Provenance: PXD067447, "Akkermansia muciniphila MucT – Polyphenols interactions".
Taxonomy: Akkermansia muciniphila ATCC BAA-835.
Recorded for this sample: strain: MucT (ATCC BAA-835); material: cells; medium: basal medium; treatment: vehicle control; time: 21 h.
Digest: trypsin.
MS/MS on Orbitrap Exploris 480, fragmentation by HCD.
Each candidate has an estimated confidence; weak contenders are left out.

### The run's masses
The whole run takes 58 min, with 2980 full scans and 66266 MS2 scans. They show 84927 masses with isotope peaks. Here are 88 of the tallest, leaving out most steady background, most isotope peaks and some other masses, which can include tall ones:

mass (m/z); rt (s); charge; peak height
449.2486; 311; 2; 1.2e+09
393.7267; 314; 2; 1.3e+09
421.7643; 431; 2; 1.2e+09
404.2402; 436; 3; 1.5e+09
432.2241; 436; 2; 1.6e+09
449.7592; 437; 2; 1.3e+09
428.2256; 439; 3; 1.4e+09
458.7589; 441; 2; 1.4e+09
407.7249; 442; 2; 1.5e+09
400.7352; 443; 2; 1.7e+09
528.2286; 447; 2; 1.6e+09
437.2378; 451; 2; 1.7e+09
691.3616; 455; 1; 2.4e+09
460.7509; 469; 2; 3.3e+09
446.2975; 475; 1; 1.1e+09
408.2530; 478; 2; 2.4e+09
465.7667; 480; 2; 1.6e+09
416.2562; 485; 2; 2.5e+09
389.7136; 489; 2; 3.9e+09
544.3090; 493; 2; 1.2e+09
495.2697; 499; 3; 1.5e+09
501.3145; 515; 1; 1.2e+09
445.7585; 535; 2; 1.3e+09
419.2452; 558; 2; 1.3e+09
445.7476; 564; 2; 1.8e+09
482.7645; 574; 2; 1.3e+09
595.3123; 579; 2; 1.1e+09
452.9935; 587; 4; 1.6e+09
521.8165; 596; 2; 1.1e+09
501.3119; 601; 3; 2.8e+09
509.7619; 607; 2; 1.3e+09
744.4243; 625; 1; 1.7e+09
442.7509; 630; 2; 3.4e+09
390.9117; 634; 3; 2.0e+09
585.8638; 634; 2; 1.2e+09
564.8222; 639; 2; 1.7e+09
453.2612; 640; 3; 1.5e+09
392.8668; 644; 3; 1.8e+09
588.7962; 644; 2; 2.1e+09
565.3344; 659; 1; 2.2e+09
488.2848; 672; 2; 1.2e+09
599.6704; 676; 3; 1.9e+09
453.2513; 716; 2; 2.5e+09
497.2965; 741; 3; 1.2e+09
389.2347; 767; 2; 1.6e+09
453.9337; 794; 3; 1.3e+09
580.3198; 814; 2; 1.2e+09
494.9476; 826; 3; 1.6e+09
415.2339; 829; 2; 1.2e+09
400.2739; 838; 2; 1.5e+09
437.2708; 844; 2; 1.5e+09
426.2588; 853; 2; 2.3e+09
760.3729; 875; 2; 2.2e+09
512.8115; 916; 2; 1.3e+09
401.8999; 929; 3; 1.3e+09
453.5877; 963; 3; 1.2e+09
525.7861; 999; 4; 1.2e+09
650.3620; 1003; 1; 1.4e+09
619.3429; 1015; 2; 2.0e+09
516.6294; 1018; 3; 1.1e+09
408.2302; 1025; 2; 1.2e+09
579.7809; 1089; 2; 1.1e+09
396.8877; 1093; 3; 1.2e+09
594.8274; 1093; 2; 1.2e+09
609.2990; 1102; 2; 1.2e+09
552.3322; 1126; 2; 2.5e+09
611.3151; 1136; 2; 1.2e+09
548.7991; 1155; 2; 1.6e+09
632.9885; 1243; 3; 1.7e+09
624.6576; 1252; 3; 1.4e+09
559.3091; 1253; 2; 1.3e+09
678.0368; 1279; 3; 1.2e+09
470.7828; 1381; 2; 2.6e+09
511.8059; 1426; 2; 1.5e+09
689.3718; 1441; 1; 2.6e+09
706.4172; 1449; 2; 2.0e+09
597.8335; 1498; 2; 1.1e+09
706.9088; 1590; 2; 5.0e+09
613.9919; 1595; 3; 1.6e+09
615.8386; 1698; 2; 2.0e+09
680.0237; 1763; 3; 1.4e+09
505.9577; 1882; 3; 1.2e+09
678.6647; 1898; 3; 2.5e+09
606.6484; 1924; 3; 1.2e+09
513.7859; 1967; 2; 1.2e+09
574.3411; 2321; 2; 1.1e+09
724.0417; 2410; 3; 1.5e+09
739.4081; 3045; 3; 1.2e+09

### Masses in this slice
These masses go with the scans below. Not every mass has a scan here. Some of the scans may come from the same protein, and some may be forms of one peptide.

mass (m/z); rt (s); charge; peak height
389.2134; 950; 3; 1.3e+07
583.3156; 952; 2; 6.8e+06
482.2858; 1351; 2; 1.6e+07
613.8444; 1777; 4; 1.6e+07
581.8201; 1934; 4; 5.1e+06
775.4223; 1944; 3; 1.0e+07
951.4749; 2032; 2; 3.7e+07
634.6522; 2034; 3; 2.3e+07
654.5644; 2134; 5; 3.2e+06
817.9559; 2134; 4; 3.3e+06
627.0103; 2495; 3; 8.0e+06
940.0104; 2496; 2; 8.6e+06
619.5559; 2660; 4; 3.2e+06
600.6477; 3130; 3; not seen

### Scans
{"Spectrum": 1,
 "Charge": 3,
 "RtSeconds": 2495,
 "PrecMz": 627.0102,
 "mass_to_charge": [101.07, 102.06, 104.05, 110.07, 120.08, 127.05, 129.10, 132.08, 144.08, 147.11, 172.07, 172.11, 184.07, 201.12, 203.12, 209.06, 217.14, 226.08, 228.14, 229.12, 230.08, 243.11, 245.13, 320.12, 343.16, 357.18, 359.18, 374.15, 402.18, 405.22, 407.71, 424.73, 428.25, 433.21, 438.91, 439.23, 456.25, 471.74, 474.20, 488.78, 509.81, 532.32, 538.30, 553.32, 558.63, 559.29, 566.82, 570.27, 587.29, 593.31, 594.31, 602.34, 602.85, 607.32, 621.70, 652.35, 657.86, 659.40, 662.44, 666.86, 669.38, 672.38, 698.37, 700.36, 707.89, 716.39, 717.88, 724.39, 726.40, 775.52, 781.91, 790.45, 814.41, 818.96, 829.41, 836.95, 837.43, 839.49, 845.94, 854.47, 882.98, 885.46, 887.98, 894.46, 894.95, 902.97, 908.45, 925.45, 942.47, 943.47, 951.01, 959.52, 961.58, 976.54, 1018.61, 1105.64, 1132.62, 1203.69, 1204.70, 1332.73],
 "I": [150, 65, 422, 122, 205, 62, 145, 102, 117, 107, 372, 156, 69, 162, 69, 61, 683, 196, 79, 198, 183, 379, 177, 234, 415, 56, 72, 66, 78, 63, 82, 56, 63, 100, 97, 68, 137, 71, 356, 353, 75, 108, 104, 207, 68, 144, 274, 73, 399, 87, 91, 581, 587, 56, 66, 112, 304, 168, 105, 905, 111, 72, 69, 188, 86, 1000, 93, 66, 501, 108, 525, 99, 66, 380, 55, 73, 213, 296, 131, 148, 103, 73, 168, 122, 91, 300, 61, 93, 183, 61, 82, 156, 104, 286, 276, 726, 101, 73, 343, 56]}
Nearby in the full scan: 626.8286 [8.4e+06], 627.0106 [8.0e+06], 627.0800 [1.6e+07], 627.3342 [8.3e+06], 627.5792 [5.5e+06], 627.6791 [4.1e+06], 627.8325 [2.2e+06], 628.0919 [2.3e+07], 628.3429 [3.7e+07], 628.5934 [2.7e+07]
Top candidate: NGAGFDIVSGGELFRVLK
Match confidence: confident
Ions assigned: imm. E at 102.06, imm. F at 120.08, y1-H2O at 129.10, a2 at 144.08, y1 at 147.11, b2 at 172.07, b3-NH3 at 226.08, b3 at 243.11, int GFD at 320.12, int GGEL at 357.18, int GFDI at 433.21, y9 2+ at 509.81, y10 2+ at 553.32, y12 2+ at 659.40, y5 at 662.44, y6 at 775.52, y14 2+ at 790.45, y15 2+ at 818.96, y16 2+ at 854.47, y17 2+ at 882.98, y8 at 961.58, y9 at 1018.61, y10 at 1105.64, y11 at 1204.70
Further peaks fit a co-eluting peptide: MINDLINQMVEAGVHLGHQTRK (4+), giving b2 at 245.13, b3 at 359.18, b4 at 474.20, y4 at 532.32, b5 at 587.29, y5 at 669.38, b6 at 700.36, y6 at 726.40, b7 at 814.41, y7 at 839.49, b8 at 942.47, y8 at 976.54

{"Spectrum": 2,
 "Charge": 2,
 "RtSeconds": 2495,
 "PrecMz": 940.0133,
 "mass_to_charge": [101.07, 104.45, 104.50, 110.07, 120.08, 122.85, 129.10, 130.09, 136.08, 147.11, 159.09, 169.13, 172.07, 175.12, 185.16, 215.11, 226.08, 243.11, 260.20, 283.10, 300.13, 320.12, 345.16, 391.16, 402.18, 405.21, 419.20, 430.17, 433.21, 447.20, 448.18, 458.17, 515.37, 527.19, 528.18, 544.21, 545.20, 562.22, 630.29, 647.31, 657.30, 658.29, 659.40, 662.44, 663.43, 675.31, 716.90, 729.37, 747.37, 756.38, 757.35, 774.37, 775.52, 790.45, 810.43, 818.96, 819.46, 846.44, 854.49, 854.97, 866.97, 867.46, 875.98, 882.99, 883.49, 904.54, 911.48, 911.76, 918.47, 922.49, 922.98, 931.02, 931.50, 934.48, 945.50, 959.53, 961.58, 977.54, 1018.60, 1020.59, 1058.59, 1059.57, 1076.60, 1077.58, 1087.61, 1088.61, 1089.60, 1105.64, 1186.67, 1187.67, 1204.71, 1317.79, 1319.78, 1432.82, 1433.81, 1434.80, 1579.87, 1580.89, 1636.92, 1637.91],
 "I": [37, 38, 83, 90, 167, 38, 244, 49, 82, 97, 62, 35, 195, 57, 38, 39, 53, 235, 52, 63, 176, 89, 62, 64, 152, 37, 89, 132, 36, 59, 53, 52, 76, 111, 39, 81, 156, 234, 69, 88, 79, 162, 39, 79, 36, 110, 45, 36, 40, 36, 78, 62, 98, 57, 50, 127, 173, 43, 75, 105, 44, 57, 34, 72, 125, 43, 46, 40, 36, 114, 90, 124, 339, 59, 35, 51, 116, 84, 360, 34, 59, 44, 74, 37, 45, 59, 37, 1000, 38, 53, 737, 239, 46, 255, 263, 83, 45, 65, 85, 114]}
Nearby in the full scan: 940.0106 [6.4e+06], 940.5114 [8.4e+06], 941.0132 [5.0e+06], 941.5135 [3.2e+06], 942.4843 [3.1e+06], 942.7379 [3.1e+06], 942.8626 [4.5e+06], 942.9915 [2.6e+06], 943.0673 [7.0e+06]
Same neutral mass as scan 1, in a different charge state and at about the same time. Recurring here: that scan's y9, y10, y11, y12 2+, y14 2+, y15 2+, y16 2+ and y17 2+.
Top candidate: NGAGFDIVSGGELFRVLK
Match confidence: confident
Ions assigned: imm. F at 120.08, y1-H2O at 129.10, y1-NH3 at 130.09, y1 at 147.11, b2 at 172.07, a3 at 215.11, b3-NH3 at 226.08, b3 at 243.11, y2 at 260.20, b4-NH3 at 283.10, b4 at 300.13, int GFD at 320.12, int AGFD at 391.16, a5 at 419.20, b5-NH3 at 430.17, int GFDI at 433.21, b5 at 447.20, y4 at 515.37, b6-H2O at 544.21, b6-NH3 at 545.20, b6 at 562.22, a7 at 647.31, b7-H2O at 657.30, b7-NH3 at 658.29, y12 2+ at 659.40, y5 at 662.44, b7 at 675.31, y13 2+ at 716.90, b8-H2O at 756.38, b8-NH3 at 757.35, b8 at 774.37, y6 at 775.52, y14 2+ at 790.45, b16 2+ at 810.43, y15 2+ at 818.96, y15 2+ iso1 at 819.46, y16 2+ at 854.49, b17 2+ at 866.97, y17 2+ at 882.99, y17 2+ iso1 at 883.49, p-NH3 2+ at 931.50, y8 at 961.58, y9 at 1018.60, y10-H2O at 1087.61, y10-NH3 at 1088.61, y10 at 1105.64, y11-NH3 at 1187.67, y11 at 1204.71, y12 at 1317.79, y13 at 1432.82, y13 iso1 at 1433.81, y14 at 1579.87, y15 at 1636.92

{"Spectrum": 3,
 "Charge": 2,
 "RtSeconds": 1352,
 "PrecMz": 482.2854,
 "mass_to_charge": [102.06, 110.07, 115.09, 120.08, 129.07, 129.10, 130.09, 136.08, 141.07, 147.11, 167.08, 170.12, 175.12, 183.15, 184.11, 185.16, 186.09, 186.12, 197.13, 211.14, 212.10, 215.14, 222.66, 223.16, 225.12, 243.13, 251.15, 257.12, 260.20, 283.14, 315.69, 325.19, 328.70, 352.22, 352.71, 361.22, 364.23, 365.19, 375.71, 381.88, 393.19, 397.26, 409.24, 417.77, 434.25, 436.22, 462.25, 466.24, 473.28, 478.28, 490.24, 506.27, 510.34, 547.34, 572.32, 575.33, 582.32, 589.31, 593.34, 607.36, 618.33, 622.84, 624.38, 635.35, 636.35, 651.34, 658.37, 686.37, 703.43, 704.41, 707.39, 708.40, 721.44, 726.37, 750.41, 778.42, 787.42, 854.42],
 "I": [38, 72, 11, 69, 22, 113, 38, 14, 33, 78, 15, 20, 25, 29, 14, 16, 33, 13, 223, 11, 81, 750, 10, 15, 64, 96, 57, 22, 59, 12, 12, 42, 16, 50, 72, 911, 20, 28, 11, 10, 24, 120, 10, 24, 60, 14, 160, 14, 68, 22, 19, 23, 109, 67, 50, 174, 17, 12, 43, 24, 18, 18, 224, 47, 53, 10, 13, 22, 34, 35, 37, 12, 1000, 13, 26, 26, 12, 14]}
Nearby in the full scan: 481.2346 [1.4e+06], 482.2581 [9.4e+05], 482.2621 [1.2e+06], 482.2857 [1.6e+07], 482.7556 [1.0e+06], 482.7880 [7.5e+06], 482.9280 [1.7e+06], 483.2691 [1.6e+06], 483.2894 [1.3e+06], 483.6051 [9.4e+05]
Top candidate: ELPNLHLK
Match confidence: confident
Ions assigned: a1 at 102.06, imm. H at 110.07, y1-H2O at 129.10, y1-NH3 at 130.09, y1 at 147.11, int LP-CO at 183.15, int PN-CO at 184.11, int LP at 211.14, int PN at 212.10, a2 at 215.14, int LH-CO at 223.16, b2-H2O at 225.12, b2 at 243.13, int LH at 251.15, y2 at 260.20, int LPN at 325.19, y6-NH3 2+ at 352.71, y6 2+ at 361.22, int LHL at 364.23, int NLH at 365.19, y3 at 397.26, b7 2+ at 409.24, y7 2+ at 417.77, b4-H2O at 436.22, int PNLH at 462.25, p-H2O 2+ at 473.28, int NLHL at 478.28, y4 at 510.34, int PNLHL at 575.33, y5-NH3 at 607.36, y5 at 624.38, y6-NH3 at 704.41, y6 at 721.44

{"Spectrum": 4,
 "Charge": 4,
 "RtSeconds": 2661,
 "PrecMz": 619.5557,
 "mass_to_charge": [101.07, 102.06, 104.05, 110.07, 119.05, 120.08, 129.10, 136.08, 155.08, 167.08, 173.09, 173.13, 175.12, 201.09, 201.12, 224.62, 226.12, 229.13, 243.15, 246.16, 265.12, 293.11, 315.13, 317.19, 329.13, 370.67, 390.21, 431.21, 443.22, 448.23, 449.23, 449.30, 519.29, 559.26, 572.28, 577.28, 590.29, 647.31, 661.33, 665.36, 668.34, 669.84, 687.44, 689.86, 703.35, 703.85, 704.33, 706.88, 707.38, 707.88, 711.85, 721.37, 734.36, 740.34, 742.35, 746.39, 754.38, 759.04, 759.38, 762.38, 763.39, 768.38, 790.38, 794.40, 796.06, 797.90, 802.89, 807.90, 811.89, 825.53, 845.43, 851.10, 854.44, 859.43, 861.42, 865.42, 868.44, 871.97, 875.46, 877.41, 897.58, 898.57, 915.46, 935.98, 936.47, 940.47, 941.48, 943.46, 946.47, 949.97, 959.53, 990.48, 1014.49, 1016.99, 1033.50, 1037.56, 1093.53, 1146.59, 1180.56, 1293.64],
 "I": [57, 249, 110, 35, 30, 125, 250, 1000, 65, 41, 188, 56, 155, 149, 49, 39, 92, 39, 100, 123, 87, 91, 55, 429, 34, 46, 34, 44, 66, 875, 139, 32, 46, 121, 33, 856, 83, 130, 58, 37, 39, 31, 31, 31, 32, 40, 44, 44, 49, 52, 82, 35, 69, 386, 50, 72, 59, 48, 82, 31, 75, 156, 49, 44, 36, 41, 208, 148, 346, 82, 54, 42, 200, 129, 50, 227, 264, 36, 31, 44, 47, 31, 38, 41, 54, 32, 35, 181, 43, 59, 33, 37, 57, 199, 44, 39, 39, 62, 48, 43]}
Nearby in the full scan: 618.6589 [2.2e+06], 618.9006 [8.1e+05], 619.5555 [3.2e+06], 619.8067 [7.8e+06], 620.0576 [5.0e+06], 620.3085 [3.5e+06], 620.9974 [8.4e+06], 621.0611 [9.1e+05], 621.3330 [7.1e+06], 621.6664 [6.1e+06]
Top candidate: AENKFGVDFERIESLYEMAAR
Match confidence: confident
Ions assigned: imm. E at 102.06, imm. M at 104.05, imm. F at 120.08, imm. Y at 136.08, a2 at 173.09, int SL-CO at 173.13, y1 at 175.12, b2 at 201.09, int SL at 201.12, y4 2+ at 224.62, y2-NH3 at 229.13, int NK at 243.15, y2 at 246.16, int YE-CO at 265.12, int YE at 293.11, b3 at 315.13, y3 at 317.19, y6 2+ at 370.67, int NKF at 390.21, b8 2+ at 431.21, b4 at 443.22, y4 at 448.23, b5-H2O at 572.28, y5 at 577.28, b5 at 590.29, b6 at 647.31, y11-NH3 2+ at 661.33, y11 2+ at 669.84, b12 2+ at 703.85, y12 2+ at 734.36, y6 at 740.34, b7 at 746.39, y19 3+ at 759.04, b13-H2O 2+ at 759.38, b13 2+ at 768.38, b14-H2O 2+ at 802.89, y13 2+ at 807.90, b14 2+ at 811.89, b15-H2O 2+ at 859.43, b8 at 861.42, y14 2+ at 865.42, b15 2+ at 868.44, y16 2+ at 943.46, b16 2+ at 949.97, b17 2+ at 1014.49, y17 2+ at 1016.99

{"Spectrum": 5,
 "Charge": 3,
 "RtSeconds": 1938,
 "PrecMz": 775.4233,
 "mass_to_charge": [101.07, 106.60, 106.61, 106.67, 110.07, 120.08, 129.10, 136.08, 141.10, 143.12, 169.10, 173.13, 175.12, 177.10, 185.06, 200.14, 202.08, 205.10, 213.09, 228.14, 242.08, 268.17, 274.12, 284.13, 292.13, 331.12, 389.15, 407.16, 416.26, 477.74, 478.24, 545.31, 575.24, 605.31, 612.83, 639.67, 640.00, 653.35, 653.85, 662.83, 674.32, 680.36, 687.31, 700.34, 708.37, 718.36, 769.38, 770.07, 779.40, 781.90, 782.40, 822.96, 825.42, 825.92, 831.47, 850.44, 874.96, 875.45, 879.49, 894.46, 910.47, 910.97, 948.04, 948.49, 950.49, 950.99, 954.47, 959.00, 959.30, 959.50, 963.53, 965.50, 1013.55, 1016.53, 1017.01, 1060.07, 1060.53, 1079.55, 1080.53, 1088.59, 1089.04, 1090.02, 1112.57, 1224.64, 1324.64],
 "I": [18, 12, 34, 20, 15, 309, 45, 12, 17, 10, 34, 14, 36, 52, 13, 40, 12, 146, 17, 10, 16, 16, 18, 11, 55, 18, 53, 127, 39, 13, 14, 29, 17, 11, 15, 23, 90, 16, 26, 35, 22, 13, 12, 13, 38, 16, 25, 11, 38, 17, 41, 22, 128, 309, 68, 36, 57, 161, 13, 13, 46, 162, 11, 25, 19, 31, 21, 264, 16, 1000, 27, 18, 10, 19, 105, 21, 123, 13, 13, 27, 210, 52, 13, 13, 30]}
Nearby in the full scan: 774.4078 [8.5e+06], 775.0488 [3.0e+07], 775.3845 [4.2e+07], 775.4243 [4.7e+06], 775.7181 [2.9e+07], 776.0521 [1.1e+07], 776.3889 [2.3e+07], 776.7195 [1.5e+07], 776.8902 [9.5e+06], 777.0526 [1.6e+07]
Top candidate: GLQMHIGSQLTQAKPFLEAVR
Match confidence: probable
Ions assigned: imm. Q at 101.07, imm. H at 110.07, imm. F at 120.08, a2 at 143.12, y1 at 175.12, b6 at 680.36, y15 2+ at 822.96, y7 at 831.47, y16 2+ at 879.49, y17 2+ at 948.04, y18 2+ at 1013.55
Further peaks fit a co-eluting peptide: FGSDPAVSQERADIAAYEAAVR (3+), giving b2 at 205.10, b3 at 292.13, b4 at 407.16, y4 at 416.26, y5 at 545.31, b7 at 674.32, y6 at 708.37, y7 at 779.40, y8 at 850.44, y9 at 963.53

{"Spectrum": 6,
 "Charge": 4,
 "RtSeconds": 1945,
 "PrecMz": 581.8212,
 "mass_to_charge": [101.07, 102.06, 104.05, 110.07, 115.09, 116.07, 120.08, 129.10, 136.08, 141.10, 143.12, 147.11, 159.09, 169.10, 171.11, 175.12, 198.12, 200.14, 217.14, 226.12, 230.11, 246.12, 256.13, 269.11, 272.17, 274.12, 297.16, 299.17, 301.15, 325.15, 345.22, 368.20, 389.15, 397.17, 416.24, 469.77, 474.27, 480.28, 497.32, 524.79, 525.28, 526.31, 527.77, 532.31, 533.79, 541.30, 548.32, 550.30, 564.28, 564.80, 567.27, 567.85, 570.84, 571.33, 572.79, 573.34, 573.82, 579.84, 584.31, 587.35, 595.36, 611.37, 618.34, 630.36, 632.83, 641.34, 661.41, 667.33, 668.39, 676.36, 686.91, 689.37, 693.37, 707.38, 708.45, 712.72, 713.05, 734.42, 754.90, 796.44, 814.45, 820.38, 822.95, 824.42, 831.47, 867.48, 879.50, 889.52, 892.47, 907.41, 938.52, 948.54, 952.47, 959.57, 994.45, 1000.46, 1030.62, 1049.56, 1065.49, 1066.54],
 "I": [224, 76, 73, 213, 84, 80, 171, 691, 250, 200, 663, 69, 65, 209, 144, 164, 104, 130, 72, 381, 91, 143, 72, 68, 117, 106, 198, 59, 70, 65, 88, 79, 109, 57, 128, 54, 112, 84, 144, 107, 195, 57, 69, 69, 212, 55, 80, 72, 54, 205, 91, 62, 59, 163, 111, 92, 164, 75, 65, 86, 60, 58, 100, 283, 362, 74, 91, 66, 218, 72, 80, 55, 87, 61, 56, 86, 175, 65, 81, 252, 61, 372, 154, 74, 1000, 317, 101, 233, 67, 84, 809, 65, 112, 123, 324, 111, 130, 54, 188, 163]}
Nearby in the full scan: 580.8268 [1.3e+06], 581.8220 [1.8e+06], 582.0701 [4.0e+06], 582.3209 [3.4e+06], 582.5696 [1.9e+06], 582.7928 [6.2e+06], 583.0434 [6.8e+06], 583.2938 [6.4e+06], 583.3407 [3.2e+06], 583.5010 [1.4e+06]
The same neutral mass as scan 5, in a different charge state and at about the same time. The peaks in common include scan 5's y1, y7, y15 2+ and y16 2+.
Top candidate: GLQMHIGSQLTQAKPFLEAVR
Match confidence: confident
Ions assigned: imm. Q at 101.07, imm. E at 102.06, imm. M at 104.05, imm. H at 110.07, imm. F at 120.08, a2 at 143.12, b2 at 171.11, y1 at 175.12, b3 at 299.17, int TQA at 301.15, y3 at 345.22, y7 2+ at 416.24, y4 at 474.27, y8 2+ at 480.28, b5 at 567.27, y10-H2O 2+ at 570.84, y10-NH3 2+ at 571.33, y10 2+ at 579.84, y5 at 587.35, y11 2+ at 630.36, y12 2+ at 686.91, y6 at 734.42, y7-NH3 at 814.45, y15 2+ at 822.95, y7 at 831.47, y16 2+ at 879.50, b9 at 952.47, y8 at 959.57

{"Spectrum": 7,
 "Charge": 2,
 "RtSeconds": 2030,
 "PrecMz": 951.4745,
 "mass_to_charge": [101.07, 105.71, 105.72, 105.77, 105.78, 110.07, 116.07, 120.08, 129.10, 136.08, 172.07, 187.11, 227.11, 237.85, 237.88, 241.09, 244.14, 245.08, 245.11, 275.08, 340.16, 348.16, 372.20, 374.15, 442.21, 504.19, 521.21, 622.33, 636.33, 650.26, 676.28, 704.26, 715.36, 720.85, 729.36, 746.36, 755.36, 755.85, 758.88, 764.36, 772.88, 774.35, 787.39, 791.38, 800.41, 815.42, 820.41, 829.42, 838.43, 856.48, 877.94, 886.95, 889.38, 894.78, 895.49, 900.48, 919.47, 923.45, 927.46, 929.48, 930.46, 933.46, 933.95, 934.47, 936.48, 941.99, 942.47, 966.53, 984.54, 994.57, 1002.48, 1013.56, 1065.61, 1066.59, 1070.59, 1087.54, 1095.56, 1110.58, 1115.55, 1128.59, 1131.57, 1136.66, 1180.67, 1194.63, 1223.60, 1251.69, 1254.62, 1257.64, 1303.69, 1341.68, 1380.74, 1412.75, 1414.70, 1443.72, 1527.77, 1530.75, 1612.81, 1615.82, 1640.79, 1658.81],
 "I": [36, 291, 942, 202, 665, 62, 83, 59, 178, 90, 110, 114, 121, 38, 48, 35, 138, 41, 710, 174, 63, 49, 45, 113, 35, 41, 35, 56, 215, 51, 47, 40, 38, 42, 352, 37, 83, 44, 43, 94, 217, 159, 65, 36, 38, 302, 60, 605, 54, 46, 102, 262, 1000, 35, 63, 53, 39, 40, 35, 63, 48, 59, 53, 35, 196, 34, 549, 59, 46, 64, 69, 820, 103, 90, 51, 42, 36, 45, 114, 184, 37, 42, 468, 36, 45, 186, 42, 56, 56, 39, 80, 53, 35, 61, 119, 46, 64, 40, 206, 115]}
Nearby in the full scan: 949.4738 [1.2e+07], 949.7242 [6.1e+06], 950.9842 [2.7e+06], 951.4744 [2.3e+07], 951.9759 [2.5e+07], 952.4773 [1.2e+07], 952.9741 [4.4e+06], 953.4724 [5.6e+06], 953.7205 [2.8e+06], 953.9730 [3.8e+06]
Top candidate: SRQSWEDLIRGESIPE
Match confidence: confident
Ions assigned: imm. Q at 101.07, b2-NH3 at 227.11, b2 at 244.14, y2 at 245.11, b3 at 372.20, b4-NH3 at 442.21, b10 2+ at 636.33, b12-NH3 2+ at 720.85, b12 2+ at 729.36, a6 at 746.36, b13-NH3 2+ at 764.36, b13 2+ at 772.88, b6 at 774.35, y7 at 787.39, b14-H2O 2+ at 820.41, b14 2+ at 829.42, b15 2+ at 877.94, b7 at 889.38, y8 at 900.48, p-H2O 2+ at 942.47, b8 at 1002.48, y9 at 1013.56, y10-H2O at 1110.58, b9 at 1115.55, y10 at 1128.59, b10-NH3 at 1254.62, y11 at 1257.64, y12 at 1443.72, y13 at 1530.75, b14-NH3 at 1640.79, y14 at 1658.81

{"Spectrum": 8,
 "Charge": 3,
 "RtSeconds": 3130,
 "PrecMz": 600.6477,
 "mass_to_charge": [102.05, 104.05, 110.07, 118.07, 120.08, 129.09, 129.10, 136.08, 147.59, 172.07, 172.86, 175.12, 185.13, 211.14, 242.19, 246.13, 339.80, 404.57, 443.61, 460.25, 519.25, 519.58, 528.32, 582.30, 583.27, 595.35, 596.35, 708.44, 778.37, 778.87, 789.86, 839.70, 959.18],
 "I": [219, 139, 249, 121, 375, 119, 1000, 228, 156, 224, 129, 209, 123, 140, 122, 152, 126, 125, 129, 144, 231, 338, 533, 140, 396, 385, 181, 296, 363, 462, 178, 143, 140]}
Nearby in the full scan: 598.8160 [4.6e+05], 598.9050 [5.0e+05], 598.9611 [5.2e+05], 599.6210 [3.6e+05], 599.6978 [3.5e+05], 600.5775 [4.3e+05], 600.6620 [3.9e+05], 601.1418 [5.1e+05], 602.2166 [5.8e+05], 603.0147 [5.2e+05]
Top candidate: unidentified

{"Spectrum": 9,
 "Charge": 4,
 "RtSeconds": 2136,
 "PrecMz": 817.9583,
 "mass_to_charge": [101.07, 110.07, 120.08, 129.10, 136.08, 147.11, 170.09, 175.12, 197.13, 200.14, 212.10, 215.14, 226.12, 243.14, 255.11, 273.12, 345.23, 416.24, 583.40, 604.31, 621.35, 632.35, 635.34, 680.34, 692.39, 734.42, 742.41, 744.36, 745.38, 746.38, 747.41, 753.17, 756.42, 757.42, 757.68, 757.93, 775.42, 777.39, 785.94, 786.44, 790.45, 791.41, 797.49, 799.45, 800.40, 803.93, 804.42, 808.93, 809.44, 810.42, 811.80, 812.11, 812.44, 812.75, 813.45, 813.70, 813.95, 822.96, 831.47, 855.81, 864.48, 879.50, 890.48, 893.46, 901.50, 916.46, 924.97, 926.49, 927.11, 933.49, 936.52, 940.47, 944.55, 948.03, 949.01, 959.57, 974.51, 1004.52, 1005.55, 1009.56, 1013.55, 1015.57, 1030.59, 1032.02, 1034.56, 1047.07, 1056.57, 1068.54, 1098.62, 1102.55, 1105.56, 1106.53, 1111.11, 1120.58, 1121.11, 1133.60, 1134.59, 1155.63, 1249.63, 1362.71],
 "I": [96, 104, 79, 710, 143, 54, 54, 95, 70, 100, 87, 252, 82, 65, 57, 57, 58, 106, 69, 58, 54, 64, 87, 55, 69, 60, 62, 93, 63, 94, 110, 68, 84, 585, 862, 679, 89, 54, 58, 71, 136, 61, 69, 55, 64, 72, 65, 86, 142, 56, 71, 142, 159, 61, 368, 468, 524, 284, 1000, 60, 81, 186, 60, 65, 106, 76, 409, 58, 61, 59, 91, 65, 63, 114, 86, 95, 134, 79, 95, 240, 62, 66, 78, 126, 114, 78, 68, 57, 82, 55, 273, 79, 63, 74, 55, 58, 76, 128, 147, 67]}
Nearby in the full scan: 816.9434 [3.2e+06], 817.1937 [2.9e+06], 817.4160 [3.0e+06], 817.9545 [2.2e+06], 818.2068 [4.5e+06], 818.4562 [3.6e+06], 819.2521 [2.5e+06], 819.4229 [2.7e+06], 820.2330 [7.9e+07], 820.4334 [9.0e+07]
Relative to scan 6, this peptide measures about 944.55 Da heavier. Shared peaks include that scan's y1, y3, y6, y7, y7 2+, y8, y15 2+ and y16 2+.
Top candidate: ELPNLHLKGLQMHIGSQLTQAKPFLEAVR
Match confidence: confident
Ions assigned: imm. Q at 101.07, imm. H at 110.07, imm. F at 120.08, y1 at 175.12, int AK at 200.14, int PN at 212.10, a2 at 215.14, b2 at 243.14, int GSQ-H2O at 255.11, int GSQ at 273.12, y3 at 345.23, y7 2+ at 416.24, y11-H2O 2+ at 621.35, y17 3+ at 632.35, y6 at 734.42, y13-NH3 2+ at 742.41, b13-H2O 2+ at 747.41, b13 2+ at 756.42, y27 4+ at 757.42, y27 4+ iso1 at 757.68, y27 4+ iso2 at 757.93, y21 3+ at 775.42, y14-NH3 2+ at 785.94, y14-NH3 2+ iso1 at 786.44, b7-H2O at 799.45, b22 3+ at 813.45, p-NH3 4+ at 813.70, y15-H2O 2+ at 813.95, y15 2+ at 822.96, y7 at 831.47, y23 3+ at 855.81, y16 2+ at 879.50, y24 3+ at 901.50, y17 2+ at 948.03, b17 2+ at 949.01, y8 at 959.57, b18 2+ at 1005.55, y27 3+ at 1009.56, y18 2+ at 1013.55, b19-H2O 2+ at 1047.07, b10-NH3 at 1098.62, b20-H2O 2+ at 1111.11, b21 2+ at 1155.63

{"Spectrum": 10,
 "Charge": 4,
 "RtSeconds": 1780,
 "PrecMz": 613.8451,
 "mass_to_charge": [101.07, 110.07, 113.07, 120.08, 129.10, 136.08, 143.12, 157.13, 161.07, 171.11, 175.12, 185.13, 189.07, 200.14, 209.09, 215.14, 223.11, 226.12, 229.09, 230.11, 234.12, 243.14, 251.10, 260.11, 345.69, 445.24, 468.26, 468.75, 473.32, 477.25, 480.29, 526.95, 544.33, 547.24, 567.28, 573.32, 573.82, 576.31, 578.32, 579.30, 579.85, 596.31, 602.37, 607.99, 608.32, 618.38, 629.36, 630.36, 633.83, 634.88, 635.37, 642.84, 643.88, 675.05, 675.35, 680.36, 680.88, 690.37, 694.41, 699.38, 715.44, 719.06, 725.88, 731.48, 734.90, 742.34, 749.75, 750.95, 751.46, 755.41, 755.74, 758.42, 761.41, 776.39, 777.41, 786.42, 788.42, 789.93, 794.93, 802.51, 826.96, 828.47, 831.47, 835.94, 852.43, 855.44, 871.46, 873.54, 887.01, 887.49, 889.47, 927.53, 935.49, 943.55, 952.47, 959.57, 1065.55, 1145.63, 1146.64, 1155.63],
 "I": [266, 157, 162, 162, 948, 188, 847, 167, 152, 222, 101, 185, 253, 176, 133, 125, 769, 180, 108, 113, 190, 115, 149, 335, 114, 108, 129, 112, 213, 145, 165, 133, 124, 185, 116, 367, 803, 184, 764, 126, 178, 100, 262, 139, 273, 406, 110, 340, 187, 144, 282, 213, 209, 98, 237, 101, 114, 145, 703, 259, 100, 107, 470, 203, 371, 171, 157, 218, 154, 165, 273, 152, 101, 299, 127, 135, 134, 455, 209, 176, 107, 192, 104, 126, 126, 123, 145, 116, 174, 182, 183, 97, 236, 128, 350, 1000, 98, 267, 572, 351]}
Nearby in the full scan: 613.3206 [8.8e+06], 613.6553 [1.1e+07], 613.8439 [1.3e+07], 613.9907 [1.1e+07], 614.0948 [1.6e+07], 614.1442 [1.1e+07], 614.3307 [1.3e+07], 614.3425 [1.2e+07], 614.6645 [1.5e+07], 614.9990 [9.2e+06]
Against scan 6, the neutral mass is about 128.10 Da heavier. Shared peaks include that scan's b2, b5 and b9. Moved by the same mass, divided by the ion's charge: that scan's y3 to 473.32 (y4 here), y4 to 602.37 (y5 here), y5 to 715.44 (y6 here), y7 to 959.57 (y8 here), y7 2+ to 480.29 (y8 2+ here).
Top candidate: GLQMHIGSQLTQAKPFLEAVRK
Match confidence: confident
Ions assigned: imm. Q at 101.07, imm. H at 110.07, imm. F at 120.08, y1-H2O at 129.10, a2 at 143.12, b2 at 171.11, y4 at 473.32, y8 2+ at 480.29, y9 2+ at 544.33, b5 at 567.28, y10 2+ at 579.85, y5 at 602.37, y17 3+ at 629.36, y11-H2O 2+ at 634.88, y11-NH3 2+ at 635.37, y11 2+ at 643.88, y18 3+ at 675.05, b6 at 680.36, y12 2+ at 694.41, y6 at 715.44, y13 2+ at 750.95, y20 3+ at 761.41, y16 2+ at 887.01, y17 2+ at 943.55, b9 at 952.47, y8 at 959.57, b10 at 1065.55
Further peaks fit a co-eluting peptide: NKPHVNVGTIGHVDHGKTSLTAAITSVLAK (5+), giving b4 at 477.25, y6 at 618.38, b6 at 690.37, y8 at 802.51, y9 at 873.54

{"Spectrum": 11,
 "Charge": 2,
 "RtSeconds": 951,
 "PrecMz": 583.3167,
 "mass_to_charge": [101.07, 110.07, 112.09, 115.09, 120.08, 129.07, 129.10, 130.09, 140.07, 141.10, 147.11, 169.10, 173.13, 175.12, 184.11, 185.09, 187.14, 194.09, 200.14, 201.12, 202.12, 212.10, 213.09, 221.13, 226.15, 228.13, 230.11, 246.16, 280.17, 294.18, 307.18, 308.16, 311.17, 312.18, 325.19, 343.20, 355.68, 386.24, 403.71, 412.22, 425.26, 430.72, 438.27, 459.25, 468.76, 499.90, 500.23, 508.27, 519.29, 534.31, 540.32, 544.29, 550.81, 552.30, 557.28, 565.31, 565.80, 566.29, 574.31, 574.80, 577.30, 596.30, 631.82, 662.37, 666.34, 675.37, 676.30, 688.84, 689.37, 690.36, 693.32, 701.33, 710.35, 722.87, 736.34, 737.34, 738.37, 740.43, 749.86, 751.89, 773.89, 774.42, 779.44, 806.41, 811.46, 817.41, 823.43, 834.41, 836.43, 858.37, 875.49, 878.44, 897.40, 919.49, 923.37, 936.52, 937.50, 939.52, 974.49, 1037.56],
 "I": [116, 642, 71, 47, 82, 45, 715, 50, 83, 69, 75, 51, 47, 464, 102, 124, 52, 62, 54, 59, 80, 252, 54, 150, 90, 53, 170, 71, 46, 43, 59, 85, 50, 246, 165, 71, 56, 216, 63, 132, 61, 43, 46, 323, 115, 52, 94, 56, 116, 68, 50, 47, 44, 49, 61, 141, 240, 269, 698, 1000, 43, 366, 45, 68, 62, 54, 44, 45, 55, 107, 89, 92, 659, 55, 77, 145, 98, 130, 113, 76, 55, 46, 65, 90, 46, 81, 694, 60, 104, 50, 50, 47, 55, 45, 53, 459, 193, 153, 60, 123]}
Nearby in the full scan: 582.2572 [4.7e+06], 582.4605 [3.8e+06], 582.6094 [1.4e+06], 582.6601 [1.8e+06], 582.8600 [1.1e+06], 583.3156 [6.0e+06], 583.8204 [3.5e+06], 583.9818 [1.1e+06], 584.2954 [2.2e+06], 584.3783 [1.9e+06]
Top candidate: QTILNHFHR
Match confidence: confident
Ions assigned: a1 at 101.07, imm. H at 110.07, imm. R-NH3 at 112.09, imm. F at 120.08, y1 at 175.12, int LN-CO at 200.14, a2 at 202.12, b2-H2O at 212.10, b2-NH3 at 213.09, int LN at 228.13, b2 at 230.11, y2 at 312.18, b3-H2O at 325.19, b3 at 343.20, y5 2+ at 355.68, y6-NH3 2+ at 403.71, y6 2+ at 412.22, b4-H2O at 438.27, y3 at 459.25, y7 2+ at 468.76, y8 2+ at 519.29, p-H2O 2+ at 574.31, p-NH3 2+ at 574.80, y4 at 596.30, b6-H2O at 689.37, b6-NH3 at 690.36, y5-NH3 at 693.32, y5 at 710.35, y6-NH3 at 806.41, y6 at 823.43, y7-NH3 at 919.49, y7 at 936.52, b8-NH3 at 974.49, y8 at 1037.56

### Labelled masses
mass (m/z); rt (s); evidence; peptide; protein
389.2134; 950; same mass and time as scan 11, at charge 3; QTILNHFHR; lysA
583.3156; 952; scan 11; QTILNHFHR; lysA
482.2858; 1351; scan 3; ELPNLHLK; lysA
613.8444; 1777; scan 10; GLQMHIGSQLTQAKPFLEAVRK; lysA
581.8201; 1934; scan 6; GLQMHIGSQLTQAKPFLEAVR; lysA
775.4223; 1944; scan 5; GLQMHIGSQLTQAKPFLEAVR; lysA
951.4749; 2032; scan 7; SRQSWEDLIRGESIPE; lysA
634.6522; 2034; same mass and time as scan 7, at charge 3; SRQSWEDLIRGESIPE; lysA
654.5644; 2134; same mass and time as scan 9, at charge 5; ELPNLHLKGLQMHIGSQLTQAKPFLEAVR; lysA
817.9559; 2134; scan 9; ELPNLHLKGLQMHIGSQLTQAKPFLEAVR; lysA
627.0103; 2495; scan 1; NGAGFDIVSGGELFRVLK; lysA
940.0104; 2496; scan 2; NGAGFDIVSGGELFRVLK; lysA
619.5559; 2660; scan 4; AENKFGVDFERIESLYEMAAR; lysA
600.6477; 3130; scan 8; no label; -

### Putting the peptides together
- Scans 1, 2, 3, 4, 5, 6, 7, 9, 10 and 11: 8 peptides of Diaminopimelate decarboxylase (lysA, B2UQ22). These scans cover residues 35-43, 74-91, 167-217 and 414-429 of its 429 residues.